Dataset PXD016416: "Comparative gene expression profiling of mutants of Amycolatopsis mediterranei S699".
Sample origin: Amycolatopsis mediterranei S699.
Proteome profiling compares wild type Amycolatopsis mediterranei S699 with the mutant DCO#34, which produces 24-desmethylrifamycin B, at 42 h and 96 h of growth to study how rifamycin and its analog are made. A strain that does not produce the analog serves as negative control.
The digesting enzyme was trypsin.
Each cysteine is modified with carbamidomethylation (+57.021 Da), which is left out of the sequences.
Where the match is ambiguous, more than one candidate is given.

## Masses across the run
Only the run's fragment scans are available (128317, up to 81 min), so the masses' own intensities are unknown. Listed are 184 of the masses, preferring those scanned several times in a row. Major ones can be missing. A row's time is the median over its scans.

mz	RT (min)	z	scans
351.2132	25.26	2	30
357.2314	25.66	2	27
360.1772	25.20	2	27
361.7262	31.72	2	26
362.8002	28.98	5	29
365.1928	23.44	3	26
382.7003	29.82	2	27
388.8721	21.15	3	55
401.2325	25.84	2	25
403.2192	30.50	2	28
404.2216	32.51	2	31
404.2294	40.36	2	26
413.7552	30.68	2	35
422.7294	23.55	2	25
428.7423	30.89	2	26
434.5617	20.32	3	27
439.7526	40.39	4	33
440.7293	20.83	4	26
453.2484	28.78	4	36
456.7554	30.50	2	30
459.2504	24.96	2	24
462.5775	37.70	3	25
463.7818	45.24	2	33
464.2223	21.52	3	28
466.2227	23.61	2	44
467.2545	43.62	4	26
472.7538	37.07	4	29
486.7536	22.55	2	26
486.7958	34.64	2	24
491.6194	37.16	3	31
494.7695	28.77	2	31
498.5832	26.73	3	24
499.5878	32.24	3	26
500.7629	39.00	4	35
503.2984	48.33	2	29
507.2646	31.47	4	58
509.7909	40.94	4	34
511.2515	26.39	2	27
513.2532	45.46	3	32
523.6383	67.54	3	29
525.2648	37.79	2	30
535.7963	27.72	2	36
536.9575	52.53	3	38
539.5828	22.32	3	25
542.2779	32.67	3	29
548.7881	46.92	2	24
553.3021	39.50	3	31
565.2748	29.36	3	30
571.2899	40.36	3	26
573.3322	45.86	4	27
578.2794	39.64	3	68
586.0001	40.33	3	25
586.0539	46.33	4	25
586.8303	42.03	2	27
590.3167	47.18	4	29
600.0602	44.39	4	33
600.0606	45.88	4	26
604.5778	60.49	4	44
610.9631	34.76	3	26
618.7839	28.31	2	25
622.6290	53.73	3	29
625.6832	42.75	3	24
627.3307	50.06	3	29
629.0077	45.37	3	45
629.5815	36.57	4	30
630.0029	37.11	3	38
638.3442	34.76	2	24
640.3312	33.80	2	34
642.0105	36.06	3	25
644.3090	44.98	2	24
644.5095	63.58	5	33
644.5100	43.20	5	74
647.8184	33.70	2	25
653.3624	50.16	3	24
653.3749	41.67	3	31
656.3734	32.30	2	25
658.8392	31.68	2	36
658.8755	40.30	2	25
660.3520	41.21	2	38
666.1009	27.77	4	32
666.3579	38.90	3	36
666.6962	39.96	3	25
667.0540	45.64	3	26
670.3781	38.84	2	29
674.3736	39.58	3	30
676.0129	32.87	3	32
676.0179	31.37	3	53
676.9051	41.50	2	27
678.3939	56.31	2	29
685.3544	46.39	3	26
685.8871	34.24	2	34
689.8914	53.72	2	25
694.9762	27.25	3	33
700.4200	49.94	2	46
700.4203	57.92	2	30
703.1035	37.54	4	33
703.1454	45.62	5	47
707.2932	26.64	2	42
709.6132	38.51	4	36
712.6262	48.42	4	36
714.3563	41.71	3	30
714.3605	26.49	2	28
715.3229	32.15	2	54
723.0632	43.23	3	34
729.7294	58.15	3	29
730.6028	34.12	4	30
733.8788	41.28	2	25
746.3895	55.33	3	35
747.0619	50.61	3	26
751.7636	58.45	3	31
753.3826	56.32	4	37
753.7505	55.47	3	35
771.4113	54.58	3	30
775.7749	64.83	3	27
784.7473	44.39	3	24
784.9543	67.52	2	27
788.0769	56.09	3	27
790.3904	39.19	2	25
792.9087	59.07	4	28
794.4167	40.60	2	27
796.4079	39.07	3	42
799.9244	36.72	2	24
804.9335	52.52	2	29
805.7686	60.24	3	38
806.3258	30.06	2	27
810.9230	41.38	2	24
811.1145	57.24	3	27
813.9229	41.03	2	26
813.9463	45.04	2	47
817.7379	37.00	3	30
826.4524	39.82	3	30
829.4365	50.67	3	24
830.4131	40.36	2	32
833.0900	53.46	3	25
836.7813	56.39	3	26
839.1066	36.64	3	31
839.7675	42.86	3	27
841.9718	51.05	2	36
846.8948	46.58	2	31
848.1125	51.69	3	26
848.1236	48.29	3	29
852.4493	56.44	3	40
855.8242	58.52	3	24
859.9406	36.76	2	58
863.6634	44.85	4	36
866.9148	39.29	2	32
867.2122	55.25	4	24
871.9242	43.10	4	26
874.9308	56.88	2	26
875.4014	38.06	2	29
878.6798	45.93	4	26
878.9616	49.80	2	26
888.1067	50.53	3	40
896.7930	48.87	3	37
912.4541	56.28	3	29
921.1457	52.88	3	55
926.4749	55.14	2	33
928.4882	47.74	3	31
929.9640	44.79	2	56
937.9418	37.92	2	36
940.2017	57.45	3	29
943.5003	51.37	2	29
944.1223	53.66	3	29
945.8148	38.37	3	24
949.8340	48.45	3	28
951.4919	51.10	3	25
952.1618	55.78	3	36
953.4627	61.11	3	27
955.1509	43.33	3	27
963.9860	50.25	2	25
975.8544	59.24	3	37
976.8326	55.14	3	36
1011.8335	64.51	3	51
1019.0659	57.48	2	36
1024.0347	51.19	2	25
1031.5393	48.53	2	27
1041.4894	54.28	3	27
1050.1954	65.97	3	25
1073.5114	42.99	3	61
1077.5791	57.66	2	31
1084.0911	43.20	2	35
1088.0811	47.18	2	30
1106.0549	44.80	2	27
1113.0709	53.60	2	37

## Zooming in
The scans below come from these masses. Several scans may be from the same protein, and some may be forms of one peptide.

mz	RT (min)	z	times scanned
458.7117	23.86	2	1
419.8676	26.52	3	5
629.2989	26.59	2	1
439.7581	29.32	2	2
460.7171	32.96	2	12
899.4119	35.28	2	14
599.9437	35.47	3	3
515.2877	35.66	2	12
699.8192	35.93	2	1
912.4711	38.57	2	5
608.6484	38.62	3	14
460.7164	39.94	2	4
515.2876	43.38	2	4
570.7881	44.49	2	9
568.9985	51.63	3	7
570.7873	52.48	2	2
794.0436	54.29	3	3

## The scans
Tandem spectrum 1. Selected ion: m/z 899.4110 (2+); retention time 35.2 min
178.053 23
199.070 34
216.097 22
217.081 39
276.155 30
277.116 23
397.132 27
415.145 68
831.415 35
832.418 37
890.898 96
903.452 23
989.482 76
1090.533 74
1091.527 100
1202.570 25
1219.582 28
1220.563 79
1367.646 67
Fragment annotation: {"276.155": "y2 +EK", "831.415": "y7", "989.482": "y9 +SA", "1090.533": "y10 +T", "1219.582": "y11 +E", "216.097": "b2 +QS", "1202.570": "y11-NH3", "199.070": "b2-NH3", "415.145": "b4-NH3", "890.898": "precursor-NH3++", "217.081": "int. SE", "277.116": "int. EF", "832.418": "y7 isotope", "1091.527": "y10 isotope"}
Possible identities: {"QSSEFETSAAQNLEEK": "strong"}

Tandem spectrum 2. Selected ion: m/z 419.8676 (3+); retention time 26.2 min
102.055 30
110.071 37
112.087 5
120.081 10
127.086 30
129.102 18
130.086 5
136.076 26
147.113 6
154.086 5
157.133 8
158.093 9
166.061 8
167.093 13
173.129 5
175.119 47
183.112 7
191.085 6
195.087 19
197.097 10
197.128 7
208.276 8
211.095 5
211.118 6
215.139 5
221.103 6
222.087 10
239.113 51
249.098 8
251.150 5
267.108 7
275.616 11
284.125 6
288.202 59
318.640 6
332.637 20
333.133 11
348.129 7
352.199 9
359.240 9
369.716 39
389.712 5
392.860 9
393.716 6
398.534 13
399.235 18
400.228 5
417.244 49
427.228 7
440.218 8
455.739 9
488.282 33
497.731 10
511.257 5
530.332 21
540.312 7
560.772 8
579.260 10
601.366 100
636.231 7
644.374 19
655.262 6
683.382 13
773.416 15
Fragment annotation: {"175.119": "y1 +R", "288.202": "y2 +I", "417.244": "y3 +E", "530.332": "y4 +I", "644.374": "y5 +N", "773.416": "y6 +E", "455.739": "y7++ +H", "348.129": "b3 +M(+15.99)AE", "158.093": "y1-NH3", "399.235": "y3-H2O", "511.257": "y8-H2O++", "284.125": "b3-CH4SO", "191.085": "a2", "398.534": "precursor-CH4SO+++", "102.055": "E immonium", "110.071": "H immonium", "112.087": "R-NH3 immonium"}
Possible identities: {"M(+15.99)AEHENIEIR": "very strong"}

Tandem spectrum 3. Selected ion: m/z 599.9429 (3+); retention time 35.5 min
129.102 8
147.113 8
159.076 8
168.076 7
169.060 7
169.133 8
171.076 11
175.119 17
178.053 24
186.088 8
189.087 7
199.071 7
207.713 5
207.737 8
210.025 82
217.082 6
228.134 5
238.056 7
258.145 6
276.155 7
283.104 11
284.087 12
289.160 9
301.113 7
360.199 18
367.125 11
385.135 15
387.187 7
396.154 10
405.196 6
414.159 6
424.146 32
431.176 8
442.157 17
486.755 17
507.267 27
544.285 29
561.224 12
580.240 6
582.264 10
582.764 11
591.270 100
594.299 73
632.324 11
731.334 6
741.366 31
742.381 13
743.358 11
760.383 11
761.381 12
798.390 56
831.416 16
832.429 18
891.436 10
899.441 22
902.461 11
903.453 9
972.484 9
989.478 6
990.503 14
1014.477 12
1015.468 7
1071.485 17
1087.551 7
The same neutral mass as scan 1, at another charge and at about the same time. The peaks in common include that scan's y2, y7 and y9.
Fragment annotation: {"147.113": "y1 +K", "276.155": "y2 +E", "405.196": "y3 +E", "632.324": "y5 +NL", "760.383": "y6 +Q", "831.416": "y7 +A", "902.461": "y8 +A", "989.478": "y9 +S", "129.102": "y1-H2O", "258.145": "y2-H2O", "387.187": "y3-H2O", "742.381": "y6-H2O", "743.358": "y6-NH3", "199.071": "b2-NH3", "414.159": "b4-H2O", "561.224": "b5-H2O"}
Possible identities: {"QSSEFETSAAQNLEEK": "strong"}

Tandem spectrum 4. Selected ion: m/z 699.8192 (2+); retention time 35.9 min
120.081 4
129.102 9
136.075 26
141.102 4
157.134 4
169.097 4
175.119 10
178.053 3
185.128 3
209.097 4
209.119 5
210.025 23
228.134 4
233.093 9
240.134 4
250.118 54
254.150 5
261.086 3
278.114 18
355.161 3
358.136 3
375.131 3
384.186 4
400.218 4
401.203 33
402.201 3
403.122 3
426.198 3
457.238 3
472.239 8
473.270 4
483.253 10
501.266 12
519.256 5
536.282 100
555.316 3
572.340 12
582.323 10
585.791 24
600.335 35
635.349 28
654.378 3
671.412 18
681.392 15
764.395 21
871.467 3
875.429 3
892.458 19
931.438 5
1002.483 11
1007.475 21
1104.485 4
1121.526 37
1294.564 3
Fragment annotation: {"175.119": "y1 +R", "536.282": "y4 +PYT", "635.349": "y5 +V", "764.395": "y6 +E", "892.458": "y7 +Q", "1007.475": "y8 +D", "1121.526": "y9 +N", "278.114": "b2 +NY", "519.256": "y4-NH3", "875.429": "y7-NH3", "1104.485": "y9-NH3", "261.086": "b2-NH3", "375.131": "b3-NH3", "250.118": "a2", "358.136": "int. NDQ", "136.075": "Y immonium"}
Possible identities: {"NYNDQEVPYTR": "very strong"}

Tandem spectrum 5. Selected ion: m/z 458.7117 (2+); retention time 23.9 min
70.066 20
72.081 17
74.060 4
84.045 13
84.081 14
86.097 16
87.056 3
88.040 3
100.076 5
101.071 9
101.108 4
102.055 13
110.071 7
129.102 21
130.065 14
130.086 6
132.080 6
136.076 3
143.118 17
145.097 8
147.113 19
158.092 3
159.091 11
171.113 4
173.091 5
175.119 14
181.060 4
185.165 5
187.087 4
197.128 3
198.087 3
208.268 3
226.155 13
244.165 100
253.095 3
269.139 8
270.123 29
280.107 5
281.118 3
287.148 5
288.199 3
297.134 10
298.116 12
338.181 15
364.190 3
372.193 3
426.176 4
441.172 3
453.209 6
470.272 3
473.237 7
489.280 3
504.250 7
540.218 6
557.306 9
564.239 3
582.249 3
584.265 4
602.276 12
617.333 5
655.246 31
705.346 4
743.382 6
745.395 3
Fragment annotation: {"147.113": "y1 +K", "244.165": "y2 +P", "473.237": "y4 +ND", "602.276": "y5 +E", "129.102": "y1-H2O", "130.086": "y1-NH3", "226.155": "y2-H2O", "584.265": "y5-H2O", "297.134": "b2-H2O", "298.116": "b2-NH3", "426.176": "b3-H2O", "540.218": "b4-H2O", "655.246": "b5-H2O", "101.071": "a1", "287.148": "a2", "70.066": "P immonium", "84.045": "E-H2O immonium", "84.081": "K-NH3 immonium", "87.056": "N immonium", "88.040": "D immonium", "101.108": "K immonium", "102.055": "E immonium", "159.091": "W immonium"}
Possible identities: {"QWENDPK": "very strong"}

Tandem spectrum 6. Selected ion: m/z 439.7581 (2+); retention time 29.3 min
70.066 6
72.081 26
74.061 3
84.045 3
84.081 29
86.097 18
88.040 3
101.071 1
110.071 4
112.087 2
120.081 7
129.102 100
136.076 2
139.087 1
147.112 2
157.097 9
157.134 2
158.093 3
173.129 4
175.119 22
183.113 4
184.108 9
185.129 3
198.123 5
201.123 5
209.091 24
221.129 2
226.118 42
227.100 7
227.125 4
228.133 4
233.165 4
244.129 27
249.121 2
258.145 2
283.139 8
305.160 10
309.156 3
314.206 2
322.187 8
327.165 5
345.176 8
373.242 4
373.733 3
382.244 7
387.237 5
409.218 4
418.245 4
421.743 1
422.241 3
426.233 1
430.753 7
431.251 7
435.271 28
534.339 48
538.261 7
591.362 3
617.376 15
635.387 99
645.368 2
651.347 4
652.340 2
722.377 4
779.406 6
Fragment annotation: {"175.119": "y1 +R", "322.187": "y2 +F", "435.271": "y3 +I", "534.339": "y4 +V", "635.387": "y5 +T", "382.244": "y6++ +K", "244.129": "b2 +DK", "345.176": "b3 +T", "158.093": "y1-NH3", "305.160": "y2-NH3", "418.245": "y3-NH3", "617.376": "y5-H2O", "373.242": "y6-H2O++", "373.733": "y6-NH3++", "226.118": "b2-H2O", "227.100": "b2-NH3", "327.165": "b3-H2O", "426.233": "b4-H2O", "88.040": "a1", "430.753": "precursor-H2O++", "173.129": "int. TV-CO", "183.113": "int. TV-H2O", "201.123": "int. TV", "314.206": "int. TVI", "72.081": "V immonium", "74.061": "T immonium", "84.081": "K-NH3 immonium", "86.097": "L/I immonium", "112.087": "R-NH3 immonium", "120.081": "F immonium", "431.251": "precursor-H2O++ isotope"}
Possible identities: {"DKTVIFR": "very strong"}
Another precursor seems to contribute: VGAIEYAR, charge 2, m/z 439.74; its peaks: b2 157.097, b3 228.133, y3 409.218, y4 538.261, y5 651.347, y6 722.377, y7 779.406

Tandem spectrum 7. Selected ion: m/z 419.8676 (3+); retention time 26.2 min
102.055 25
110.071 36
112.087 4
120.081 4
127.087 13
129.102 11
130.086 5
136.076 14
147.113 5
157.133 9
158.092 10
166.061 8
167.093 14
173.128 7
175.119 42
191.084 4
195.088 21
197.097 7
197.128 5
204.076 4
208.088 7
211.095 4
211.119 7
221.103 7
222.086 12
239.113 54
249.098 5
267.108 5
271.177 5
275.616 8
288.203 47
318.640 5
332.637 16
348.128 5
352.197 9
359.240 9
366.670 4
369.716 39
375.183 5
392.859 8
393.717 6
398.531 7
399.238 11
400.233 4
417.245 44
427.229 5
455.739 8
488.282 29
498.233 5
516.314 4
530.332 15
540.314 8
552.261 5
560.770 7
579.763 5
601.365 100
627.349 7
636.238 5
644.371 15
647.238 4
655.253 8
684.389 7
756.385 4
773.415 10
The same precursor as scan 2 and at about the same time. Shared peaks include that scan's y1, y2, y3, y4, y5, y6 and y7++.
Fragment annotation: {"175.119": "y1 +R", "288.203": "y2 +I", "417.245": "y3 +E", "530.332": "y4 +I", "644.371": "y5 +N", "773.415": "y6 +E", "455.739": "y7++ +H", "158.092": "y1-NH3", "271.177": "y2-NH3", "399.238": "y3-H2O", "627.349": "y5-NH3", "756.385": "y6-NH3", "191.084": "a2", "102.055": "E immonium", "110.071": "H immonium", "112.087": "R-NH3 immonium"}
Possible identities: {"M(+15.99)AEHENIEIR": "very strong"}

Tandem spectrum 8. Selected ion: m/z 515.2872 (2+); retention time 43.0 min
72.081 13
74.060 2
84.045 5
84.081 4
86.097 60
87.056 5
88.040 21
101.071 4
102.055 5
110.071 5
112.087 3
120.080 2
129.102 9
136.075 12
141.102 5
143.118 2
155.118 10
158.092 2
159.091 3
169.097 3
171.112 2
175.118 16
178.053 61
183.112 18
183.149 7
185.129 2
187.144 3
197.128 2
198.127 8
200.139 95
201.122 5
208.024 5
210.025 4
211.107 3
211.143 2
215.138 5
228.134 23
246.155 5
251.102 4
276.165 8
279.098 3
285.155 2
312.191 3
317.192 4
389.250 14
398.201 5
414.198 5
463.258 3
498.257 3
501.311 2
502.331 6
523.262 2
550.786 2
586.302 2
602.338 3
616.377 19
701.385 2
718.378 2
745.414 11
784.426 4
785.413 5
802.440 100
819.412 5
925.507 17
Fragment annotation: {"175.118": "y1 +R", "276.165": "y2 +T", "389.250": "y3 +I", "502.331": "y4 +I", "616.377": "y5 +N", "745.414": "y6 +E", "802.440": "y7 +G", "228.134": "b2 +NL", "285.155": "b3 +G", "414.198": "b4 +E", "158.092": "y1-NH3", "784.426": "y7-H2O", "785.413": "y7-NH3", "211.107": "b2-NH3", "87.056": "a1", "200.139": "a2", "143.118": "int. LG-CO", "171.112": "int. LG", "187.144": "int. IT-CO", "197.128": "int. IT-H2O", "215.138": "int. IT", "74.060": "T immonium", "84.045": "E-H2O immonium", "86.097": "L/I immonium", "102.055": "E immonium", "112.087": "R-NH3 immonium"}
Possible identities: {"NLGENIITR": "very strong"}

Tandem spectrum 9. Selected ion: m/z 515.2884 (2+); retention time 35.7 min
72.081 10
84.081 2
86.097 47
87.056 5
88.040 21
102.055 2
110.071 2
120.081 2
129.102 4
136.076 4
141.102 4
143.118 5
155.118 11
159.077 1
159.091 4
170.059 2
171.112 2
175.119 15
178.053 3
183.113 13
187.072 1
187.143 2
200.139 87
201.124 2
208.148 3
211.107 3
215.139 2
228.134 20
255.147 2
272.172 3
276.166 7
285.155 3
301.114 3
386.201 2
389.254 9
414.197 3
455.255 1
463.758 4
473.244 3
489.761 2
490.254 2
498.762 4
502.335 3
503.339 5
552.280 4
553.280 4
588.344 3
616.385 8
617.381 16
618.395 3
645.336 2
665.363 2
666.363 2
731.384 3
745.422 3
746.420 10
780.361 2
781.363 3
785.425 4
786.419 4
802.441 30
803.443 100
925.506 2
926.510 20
The same precursor as scan 8, but 7 min earlier. Recurring here: scan 8's b3, b4, y1, y2, y3, y4, y6 and y7.
Fragment annotation: {"175.119": "y1 +R", "276.166": "y2 +T", "389.254": "y3 +I", "502.335": "y4 +I", "745.422": "y6 +EN", "802.441": "y7 +G", "228.134": "b2 +NL", "285.155": "b3 +G", "414.197": "b4 +E", "211.107": "b2-NH3", "87.056": "a1", "200.139": "a2", "386.201": "a4", "143.118": "int. LG-CO", "159.077": "int. GE-CO", "171.112": "int. LG", "187.072": "int. GE", "187.143": "int. IT-CO", "215.139": "int. IT", "301.114": "int. GEN", "86.097": "L/I immonium", "102.055": "E immonium"}
Possible identities: {"NLGENIITR": "very strong"}

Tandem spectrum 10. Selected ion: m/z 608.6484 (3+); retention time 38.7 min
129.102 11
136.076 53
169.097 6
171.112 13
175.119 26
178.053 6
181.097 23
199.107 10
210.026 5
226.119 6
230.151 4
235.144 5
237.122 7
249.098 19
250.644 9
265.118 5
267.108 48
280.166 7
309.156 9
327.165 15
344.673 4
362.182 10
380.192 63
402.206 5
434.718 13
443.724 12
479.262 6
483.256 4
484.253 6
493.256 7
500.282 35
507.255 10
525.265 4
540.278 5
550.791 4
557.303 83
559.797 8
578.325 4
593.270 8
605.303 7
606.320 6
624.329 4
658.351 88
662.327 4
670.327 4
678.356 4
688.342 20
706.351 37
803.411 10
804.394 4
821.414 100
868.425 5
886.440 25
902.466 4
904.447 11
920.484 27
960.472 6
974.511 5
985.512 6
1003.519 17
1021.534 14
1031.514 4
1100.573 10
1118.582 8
Fragment annotation: {"175.119": "y1 +R", "500.282": "y4 +PLD", "250.644": "y4++", "557.303": "y5 +G", "658.351": "y6 +T", "821.414": "y7 +Y", "920.484": "y8 +V", "1021.534": "y9 +T", "1118.582": "y10 +P", "559.797": "y10++", "267.108": "b2 +EH", "380.192": "b3 +I", "605.303": "b6 +PAG", "706.351": "b7 +T", "803.411": "b8 +P", "402.206": "b8++", "904.447": "b9 +T", "1003.519": "b10 +V", "483.256": "y4-NH3", "540.278": "y5-NH3", "804.394": "y7-NH3", "902.466": "y8-H2O", "1100.573": "y10-H2O", "550.791": "y10-H2O++", "249.098": "b2-H2O", "362.182": "b3-H2O", "688.342": "b7-H2O", "344.673": "b7-H2O++", "886.440": "b9-H2O", "443.724": "b9-H2O++", "985.512": "b10-H2O", "493.256": "b10-H2O++", "678.356": "a7", "169.097": "int. PA", "171.112": "int. TP-CO", "181.097": "int. TP-H2O", "199.107": "int. TP", "226.119": "int. PAG", "237.122": "int. YT-CO", "265.118": "int. YT", "327.165": "int. PAGT", "525.265": "int. PAGTPT", "136.076": "Y immonium"}
Possible identities: {"EHIPAGTPTVYTGPLDR": "very strong"}

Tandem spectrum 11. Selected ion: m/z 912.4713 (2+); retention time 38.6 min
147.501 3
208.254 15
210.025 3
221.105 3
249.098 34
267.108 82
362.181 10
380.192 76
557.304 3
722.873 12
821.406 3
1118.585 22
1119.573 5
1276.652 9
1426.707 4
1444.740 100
The same neutral mass as scan 10, in a different charge state and at about the same time. Recurring here: scan 10's b2, b3, y5, y7 and y10.
Fragment annotation: {"557.304": "y5", "821.406": "y7 +YT", "1118.585": "y10 +PTV", "1276.652": "y12 +GT", "1444.740": "y14 +PA", "722.873": "y14++", "267.108": "b2 +EH", "380.192": "b3 +I", "249.098": "b2-H2O", "362.181": "b3-H2O"}
Possible identities: {"EHIPAGTPTVYTGPLDR": "strong"}

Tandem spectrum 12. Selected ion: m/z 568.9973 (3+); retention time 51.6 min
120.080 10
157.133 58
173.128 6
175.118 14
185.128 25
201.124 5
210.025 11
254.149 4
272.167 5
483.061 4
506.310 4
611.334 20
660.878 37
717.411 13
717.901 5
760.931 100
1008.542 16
Fragment annotation: {"175.118": "y1 +R", "506.310": "y4 +AFI", "1008.542": "y8", "611.334": "y10++ +GR", "660.878": "y11++ +V", "717.411": "y12++ +L", "760.931": "y13++ +S", "185.128": "b2 +AI", "254.149": "b3-H2O", "157.133": "a2", "173.128": "int. IS-CO", "201.124": "int. IS", "120.080": "F immonium"}
Possible identities: {"AISLVGRPLYEAFIR": "very strong"}

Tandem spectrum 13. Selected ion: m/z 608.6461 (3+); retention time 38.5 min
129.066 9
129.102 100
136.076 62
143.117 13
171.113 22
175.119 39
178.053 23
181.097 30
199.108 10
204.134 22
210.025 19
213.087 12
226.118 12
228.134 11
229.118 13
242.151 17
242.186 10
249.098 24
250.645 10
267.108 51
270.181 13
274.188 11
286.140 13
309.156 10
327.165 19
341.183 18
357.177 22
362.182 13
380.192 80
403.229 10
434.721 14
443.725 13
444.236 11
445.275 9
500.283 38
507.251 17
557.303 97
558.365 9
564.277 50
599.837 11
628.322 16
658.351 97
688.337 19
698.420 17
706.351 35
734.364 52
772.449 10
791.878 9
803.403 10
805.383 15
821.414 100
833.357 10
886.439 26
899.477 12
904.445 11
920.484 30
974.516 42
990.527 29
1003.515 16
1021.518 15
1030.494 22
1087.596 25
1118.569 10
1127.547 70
The same precursor as scan 10 and at about the same time. Shared peaks include scan 10's b10, y1, y4, y4++, y5, y6, y7 and y8.
Fragment annotation: {"175.119": "y1 +R", "403.229": "y3 +LD", "500.283": "y4 +P", "250.645": "y4++", "557.303": "y5 +G", "658.351": "y6 +T", "821.414": "y7 +Y", "920.484": "y8 +V", "267.108": "b2 +EH", "380.192": "b3 +I", "706.351": "b7", "803.403": "b8 +P", "904.445": "b9 +T", "1003.515": "b10 +V", "249.098": "b2-H2O", "362.182": "b3-H2O", "688.337": "b7-H2O", "886.439": "b9-H2O", "443.725": "b9-H2O++", "129.066": "int. AG", "171.113": "int. TP-CO", "181.097": "int. TP-H2O", "199.108": "int. TP", "226.118": "int. PAG", "229.118": "int. LD", "327.165": "int. PAGT", "357.177": "int. GTPT", "136.076": "Y immonium"}
Possible identities: {"EHIPAGTPTVYTGPLDR": "very strong"}
Another precursor seems to contribute: KLSDVDLGALGK, charge 2, m/z 608.35; its peaks: y2 204.134, b2 242.186, y5 445.275, b9 899.477, y10 974.516, y11 1087.596

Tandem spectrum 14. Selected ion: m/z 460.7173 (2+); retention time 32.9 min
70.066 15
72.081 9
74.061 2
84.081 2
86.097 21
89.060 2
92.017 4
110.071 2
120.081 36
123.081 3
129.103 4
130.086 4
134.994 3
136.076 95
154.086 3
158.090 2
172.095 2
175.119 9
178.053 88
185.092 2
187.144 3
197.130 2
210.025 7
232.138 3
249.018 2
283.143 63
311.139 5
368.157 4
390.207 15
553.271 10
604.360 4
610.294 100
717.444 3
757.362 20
Fragment annotation: {"175.119": "y1 +R", "232.138": "y2 +G", "390.207": "y4 +SA", "553.271": "y5 +Y", "610.294": "y6 +G", "757.362": "y7 +F", "311.139": "b2 +YF", "368.157": "b3 +G", "158.090": "y1-NH3", "283.143": "a2", "120.081": "F immonium", "136.076": "Y immonium"}
Possible identities: {"YFGYSAGR": "very strong"}

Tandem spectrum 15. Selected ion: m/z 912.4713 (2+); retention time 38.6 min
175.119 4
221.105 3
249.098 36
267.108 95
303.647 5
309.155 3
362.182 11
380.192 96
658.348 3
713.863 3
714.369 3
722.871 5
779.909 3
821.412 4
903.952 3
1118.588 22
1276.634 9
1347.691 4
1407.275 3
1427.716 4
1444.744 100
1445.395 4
Same precursor as scan 11 and at about the same time. Shared peaks include that scan's b2, b3, y7, y10, y12, y14 and y14++.
Fragment annotation: {"175.119": "y1 +R", "658.348": "y6", "821.412": "y7 +Y", "1118.588": "y10 +PTV", "1276.634": "y12 +GT", "1347.691": "y13 +A", "1444.744": "y14 +P", "722.871": "y14++", "267.108": "b2 +EH", "380.192": "b3 +I", "1427.716": "y14-NH3", "713.863": "y14-H2O++", "714.369": "y14-NH3++", "249.098": "b2-H2O", "362.182": "b3-H2O", "903.952": "precursor-NH3++"}
Possible identities: {"EHIPAGTPTVYTGPLDR": "very strong"}

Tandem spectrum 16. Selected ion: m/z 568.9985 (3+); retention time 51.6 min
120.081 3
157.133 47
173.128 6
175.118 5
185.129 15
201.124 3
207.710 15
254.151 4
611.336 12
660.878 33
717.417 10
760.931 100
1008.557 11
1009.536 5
The same precursor as scan 12 and at about the same time. Recurring here: scan 12's b2, y1, y8, y10++, y11++, y12++ and y13++.
Fragment annotation: {"175.118": "y1 +R", "1008.557": "y8", "611.336": "y10++ +GR", "660.878": "y11++ +V", "717.417": "y12++ +L", "760.931": "y13++ +S", "185.129": "b2 +AI", "254.151": "b3-H2O", "157.133": "a2", "173.128": "int. IS-CO", "201.124": "int. IS", "120.081": "F immonium"}
Possible identities: {"AISLVGRPLYEAFIR": "strong"}

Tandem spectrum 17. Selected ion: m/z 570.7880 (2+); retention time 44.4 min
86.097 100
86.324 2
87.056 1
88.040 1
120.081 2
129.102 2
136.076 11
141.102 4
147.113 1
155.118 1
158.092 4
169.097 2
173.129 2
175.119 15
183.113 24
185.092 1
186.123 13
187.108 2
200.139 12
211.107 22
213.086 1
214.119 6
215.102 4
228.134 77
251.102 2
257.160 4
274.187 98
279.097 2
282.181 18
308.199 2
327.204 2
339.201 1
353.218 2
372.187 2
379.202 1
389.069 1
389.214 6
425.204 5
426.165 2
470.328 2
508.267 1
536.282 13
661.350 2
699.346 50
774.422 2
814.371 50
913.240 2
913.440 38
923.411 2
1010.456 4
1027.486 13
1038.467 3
Fragment annotation: {"175.119": "y1 +R", "274.187": "y2 +V", "389.214": "y3 +D", "536.282": "y4 +F", "699.346": "y5 +Y", "814.371": "y6 +D", "913.440": "y7 +V", "1027.486": "y8 +N", "228.134": "b2 +LN", "327.204": "b3 +V", "158.092": "y1-NH3", "257.160": "y2-NH3", "372.187": "y3-NH3", "1010.456": "y8-NH3", "211.107": "b2-NH3", "425.204": "b4-NH3", "200.139": "a2", "186.123": "int. NV-CO", "187.108": "int. VD-CO", "214.119": "int. NV", "215.102": "int. VD", "251.102": "int. DY-CO", "279.097": "int. DY", "426.165": "int. DYF", "86.097": "L/I immonium", "87.056": "N immonium", "88.040": "D immonium", "120.081": "F immonium", "136.076": "Y immonium"}
Possible identities: {"LNVDYFDVR": "very strong"}

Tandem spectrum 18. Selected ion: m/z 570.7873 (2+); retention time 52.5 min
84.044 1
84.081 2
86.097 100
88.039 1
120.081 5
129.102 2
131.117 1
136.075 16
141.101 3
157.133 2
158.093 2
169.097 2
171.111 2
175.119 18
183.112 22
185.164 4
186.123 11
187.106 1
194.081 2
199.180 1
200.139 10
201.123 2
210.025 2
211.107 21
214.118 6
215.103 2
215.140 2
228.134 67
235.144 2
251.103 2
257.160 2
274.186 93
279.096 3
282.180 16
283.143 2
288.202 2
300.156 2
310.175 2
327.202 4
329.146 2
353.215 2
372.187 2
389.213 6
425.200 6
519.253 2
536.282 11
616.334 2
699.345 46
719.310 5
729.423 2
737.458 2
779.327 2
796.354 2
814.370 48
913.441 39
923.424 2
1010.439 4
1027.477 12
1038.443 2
Same precursor as scan 17, but 8 min later. Shared peaks include that scan's y1, y2, y3, y4, y5, y6, y7 and y8.
Fragment annotation: {"175.119": "y1 +R", "274.186": "y2 +V", "389.213": "y3 +D", "536.282": "y4 +F", "699.345": "y5 +Y", "814.370": "y6 +D", "913.441": "y7 +V", "1027.477": "y8 +N", "228.134": "b2 +LN", "327.202": "b3 +V", "158.093": "y1-NH3", "257.160": "y2-NH3", "372.187": "y3-NH3", "519.253": "y4-NH3", "796.354": "y6-H2O", "211.107": "b2-NH3", "310.175": "b3-NH3", "425.200": "b4-NH3", "200.139": "a2", "186.123": "int. NV-CO", "187.106": "int. VD-CO", "214.118": "int. NV", "215.103": "int. VD", "251.103": "int. DY-CO", "279.096": "int. DY", "329.146": "int. NVD", "86.097": "L/I immonium", "88.039": "D immonium", "120.081": "F immonium", "136.075": "Y immonium"}
Possible identities: {"LNVDYFDVR": "very strong"}

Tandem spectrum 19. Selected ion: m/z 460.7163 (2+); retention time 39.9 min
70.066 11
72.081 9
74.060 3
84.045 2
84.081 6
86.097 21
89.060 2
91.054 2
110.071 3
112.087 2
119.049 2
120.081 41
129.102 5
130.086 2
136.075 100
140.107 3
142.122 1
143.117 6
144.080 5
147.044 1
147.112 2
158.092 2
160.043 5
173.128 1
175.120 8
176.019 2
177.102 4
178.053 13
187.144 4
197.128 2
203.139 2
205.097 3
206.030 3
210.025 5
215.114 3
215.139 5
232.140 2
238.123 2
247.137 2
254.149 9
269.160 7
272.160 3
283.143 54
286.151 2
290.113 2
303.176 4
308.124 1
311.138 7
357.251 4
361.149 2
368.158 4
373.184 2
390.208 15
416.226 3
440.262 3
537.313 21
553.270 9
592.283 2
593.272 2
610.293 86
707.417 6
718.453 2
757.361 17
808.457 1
Same precursor as scan 14, but 7 min later. Recurring here: scan 14's b2, b3, y1, y2, y4, y5, y6 and y7.
Fragment annotation: {"175.120": "y1 +R", "232.140": "y2 +G", "303.176": "y3 +A", "390.208": "y4 +S", "553.270": "y5 +Y", "610.293": "y6 +G", "757.361": "y7 +F", "311.138": "b2 +YF", "368.158": "b3 +G", "158.092": "y1-NH3", "215.114": "y2-NH3", "286.151": "y3-NH3", "373.184": "y4-NH3", "592.283": "y6-H2O", "593.272": "y6-NH3", "283.143": "a2", "177.102": "int. FG-CO", "205.097": "int. FG", "290.113": "int. GYS-H2O", "308.124": "int. GYS", "112.087": "R-NH3 immonium", "120.081": "F immonium", "136.075": "Y immonium"}
Possible identities: {"YFGYSAGR": "very strong"}

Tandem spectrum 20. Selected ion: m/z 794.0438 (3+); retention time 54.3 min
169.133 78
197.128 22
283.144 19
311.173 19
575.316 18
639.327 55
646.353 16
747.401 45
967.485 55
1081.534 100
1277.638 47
Fragment annotation: {"575.316": "y4", "646.353": "y5 +A", "747.401": "y6 +T", "967.485": "y8 +GY", "1081.534": "y9 +N", "1277.638": "y11 +PV", "639.327": "y11++", "283.144": "a2", "169.133": "int. PV-CO", "197.128": "int. PV", "311.173": "int. PVN"}
Possible identities: {"YFNDTYEGLPVNGYTAWLEK": "strong"}

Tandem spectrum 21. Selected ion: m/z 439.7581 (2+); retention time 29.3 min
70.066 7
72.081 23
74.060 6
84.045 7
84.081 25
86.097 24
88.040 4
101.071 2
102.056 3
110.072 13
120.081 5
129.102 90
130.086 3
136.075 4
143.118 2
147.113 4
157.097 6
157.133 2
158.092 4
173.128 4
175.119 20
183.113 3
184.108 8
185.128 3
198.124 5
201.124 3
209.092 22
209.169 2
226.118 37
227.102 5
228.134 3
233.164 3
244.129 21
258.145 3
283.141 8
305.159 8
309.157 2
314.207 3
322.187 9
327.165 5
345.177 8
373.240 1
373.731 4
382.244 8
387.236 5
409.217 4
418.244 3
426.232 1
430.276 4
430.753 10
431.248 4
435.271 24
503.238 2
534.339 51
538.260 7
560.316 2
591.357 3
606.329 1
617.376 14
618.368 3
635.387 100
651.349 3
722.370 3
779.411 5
Same precursor as scan 6 and at about the same time. Shared peaks include that scan's b2, b3, y1, y2, y3, y4, y5 and y6++.
Fragment annotation: {"175.119": "y1 +R", "322.187": "y2 +F", "435.271": "y3 +I", "534.339": "y4 +V", "635.387": "y5 +T", "382.244": "y6++ +K", "244.129": "b2 +DK", "345.177": "b3 +T", "158.092": "y1-NH3", "305.159": "y2-NH3", "418.244": "y3-NH3", "617.376": "y5-H2O", "373.240": "y6-H2O++", "373.731": "y6-NH3++", "226.118": "b2-H2O", "227.102": "b2-NH3", "327.165": "b3-H2O", "426.232": "b4-H2O", "88.040": "a1", "430.753": "precursor-H2O++", "431.248": "precursor-NH3++", "173.128": "int. TV-CO", "183.113": "int. TV-H2O", "201.124": "int. TV", "314.207": "int. TVI", "72.081": "V immonium", "74.060": "T immonium", "84.081": "K-NH3 immonium", "86.097": "L/I immonium", "120.081": "F immonium"}
Possible identities: {"DKTVIFR": "very strong"}
Another precursor seems to contribute: VGAIEYAR, charge 2, m/z 439.74; its peaks: b2 157.097, b3 228.134, y3 409.217, y4 538.260, y5 651.349

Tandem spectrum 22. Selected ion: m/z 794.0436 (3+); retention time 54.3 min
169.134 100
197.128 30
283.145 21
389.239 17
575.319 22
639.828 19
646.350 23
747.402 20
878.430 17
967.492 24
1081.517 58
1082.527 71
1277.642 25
Same precursor as scan 20 and at about the same time. Shared peaks include that scan's y4, y5, y6, y8, y9 and y11.
Fragment annotation: {"389.239": "y3 +LEK", "575.319": "y4 +W", "646.350": "y5 +A", "747.402": "y6 +T", "967.492": "y8 +GY", "1081.517": "y9 +N", "1277.642": "y11 +PV", "283.145": "a2", "169.134": "int. PV-CO", "197.128": "int. PV", "1082.527": "y9 isotope"}
Possible identities: {"YFNDTYEGLPVNGYTAWLEK": "strong"}

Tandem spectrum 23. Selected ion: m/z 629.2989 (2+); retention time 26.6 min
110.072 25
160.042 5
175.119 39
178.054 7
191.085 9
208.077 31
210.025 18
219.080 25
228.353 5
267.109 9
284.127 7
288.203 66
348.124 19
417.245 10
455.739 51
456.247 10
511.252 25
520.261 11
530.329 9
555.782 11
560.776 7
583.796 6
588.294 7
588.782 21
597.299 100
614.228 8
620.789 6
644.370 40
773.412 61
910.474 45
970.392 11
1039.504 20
The same neutral mass as scan 2, at another charge and at about the same time. The peaks in common include scan 2's b3, y1, y2, y3, y4, y5, y6 and y7++.
Fragment annotation: {"175.119": "y1 +R", "288.203": "y2 +I", "417.245": "y3 +E", "530.329": "y4 +I", "644.370": "y5 +N", "773.412": "y6 +E", "910.474": "y7 +H", "455.739": "y7++", "1039.504": "y8 +E", "520.261": "y8++", "555.782": "y9++ +A", "219.080": "b2 +M(+15.99)A", "348.124": "b3 +E", "614.228": "b5 +HE", "970.392": "b8 +NIE", "511.252": "y8-H2O++", "191.085": "a2", "597.299": "precursor-CH4SO++", "620.789": "precursor-NH3++", "267.109": "int. EH", "110.072": "H immonium"}
Possible identities: {"M(+15.99)AEHENIEIR": "very strong"}

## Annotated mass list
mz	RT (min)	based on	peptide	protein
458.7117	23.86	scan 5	QWENDPK	UDP-galactopyranose mutase (A0A9R0NQG3)
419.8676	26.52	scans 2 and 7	M(+15.99)AEHENIEIR	UDP-galactopyranose mutase (A0A9R0NQG3)
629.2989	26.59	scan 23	M(+15.99)AEHENIEIR	UDP-galactopyranose mutase (A0A9R0NQG3)
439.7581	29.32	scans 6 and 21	DKTVIFR	UDP-galactopyranose mutase (A0A9R0NQG3)
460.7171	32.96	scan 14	YFGYSAGR	UDP-galactopyranose mutase (A0A9R0NQG3)
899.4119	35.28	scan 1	QSSEFETSAAQNLEEK	UDP-galactopyranose mutase (A0A9R0NQG3)
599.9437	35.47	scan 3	QSSEFETSAAQNLEEK	UDP-galactopyranose mutase (A0A9R0NQG3)
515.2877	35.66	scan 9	NLGENIITR	UDP-galactopyranose mutase (A0A9R0NQG3)
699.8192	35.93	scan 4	NYNDQEVPYTR	UDP-galactopyranose mutase (A0A9R0NQG3)
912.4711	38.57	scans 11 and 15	EHIPAGTPTVYTGPLDR	UDP-galactopyranose mutase (A0A9R0NQG3)
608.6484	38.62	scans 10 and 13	EHIPAGTPTVYTGPLDR	UDP-galactopyranose mutase (A0A9R0NQG3)
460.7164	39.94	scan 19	YFGYSAGR	UDP-galactopyranose mutase (A0A9R0NQG3)
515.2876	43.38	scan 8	NLGENIITR	UDP-galactopyranose mutase (A0A9R0NQG3)
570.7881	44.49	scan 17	LNVDYFDVR	UDP-galactopyranose mutase (A0A9R0NQG3)
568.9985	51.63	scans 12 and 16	AISLVGRPLYEAFIR	UDP-galactopyranose mutase (A0A9R0NQG3)
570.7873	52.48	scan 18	LNVDYFDVR	UDP-galactopyranose mutase (A0A9R0NQG3)
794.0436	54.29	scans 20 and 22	YFNDTYEGLPVNGYTAWLEK	UDP-galactopyranose mutase (A0A9R0NQG3)

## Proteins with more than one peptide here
- Scans 1, 2, 3, 4, 5, 6, 7, 8, 9, 10, 11, 12, 13, 14, 15, 16, 17, 18, 19, 20, 21, 22 and 23: 11 peptides of UDP-galactopyranose mutase (RAM_01135, A0A9R0NQG3). These scans cover residues 139-169, 175-190, 201-264, 289-299 and 315-321 of its 407 residues.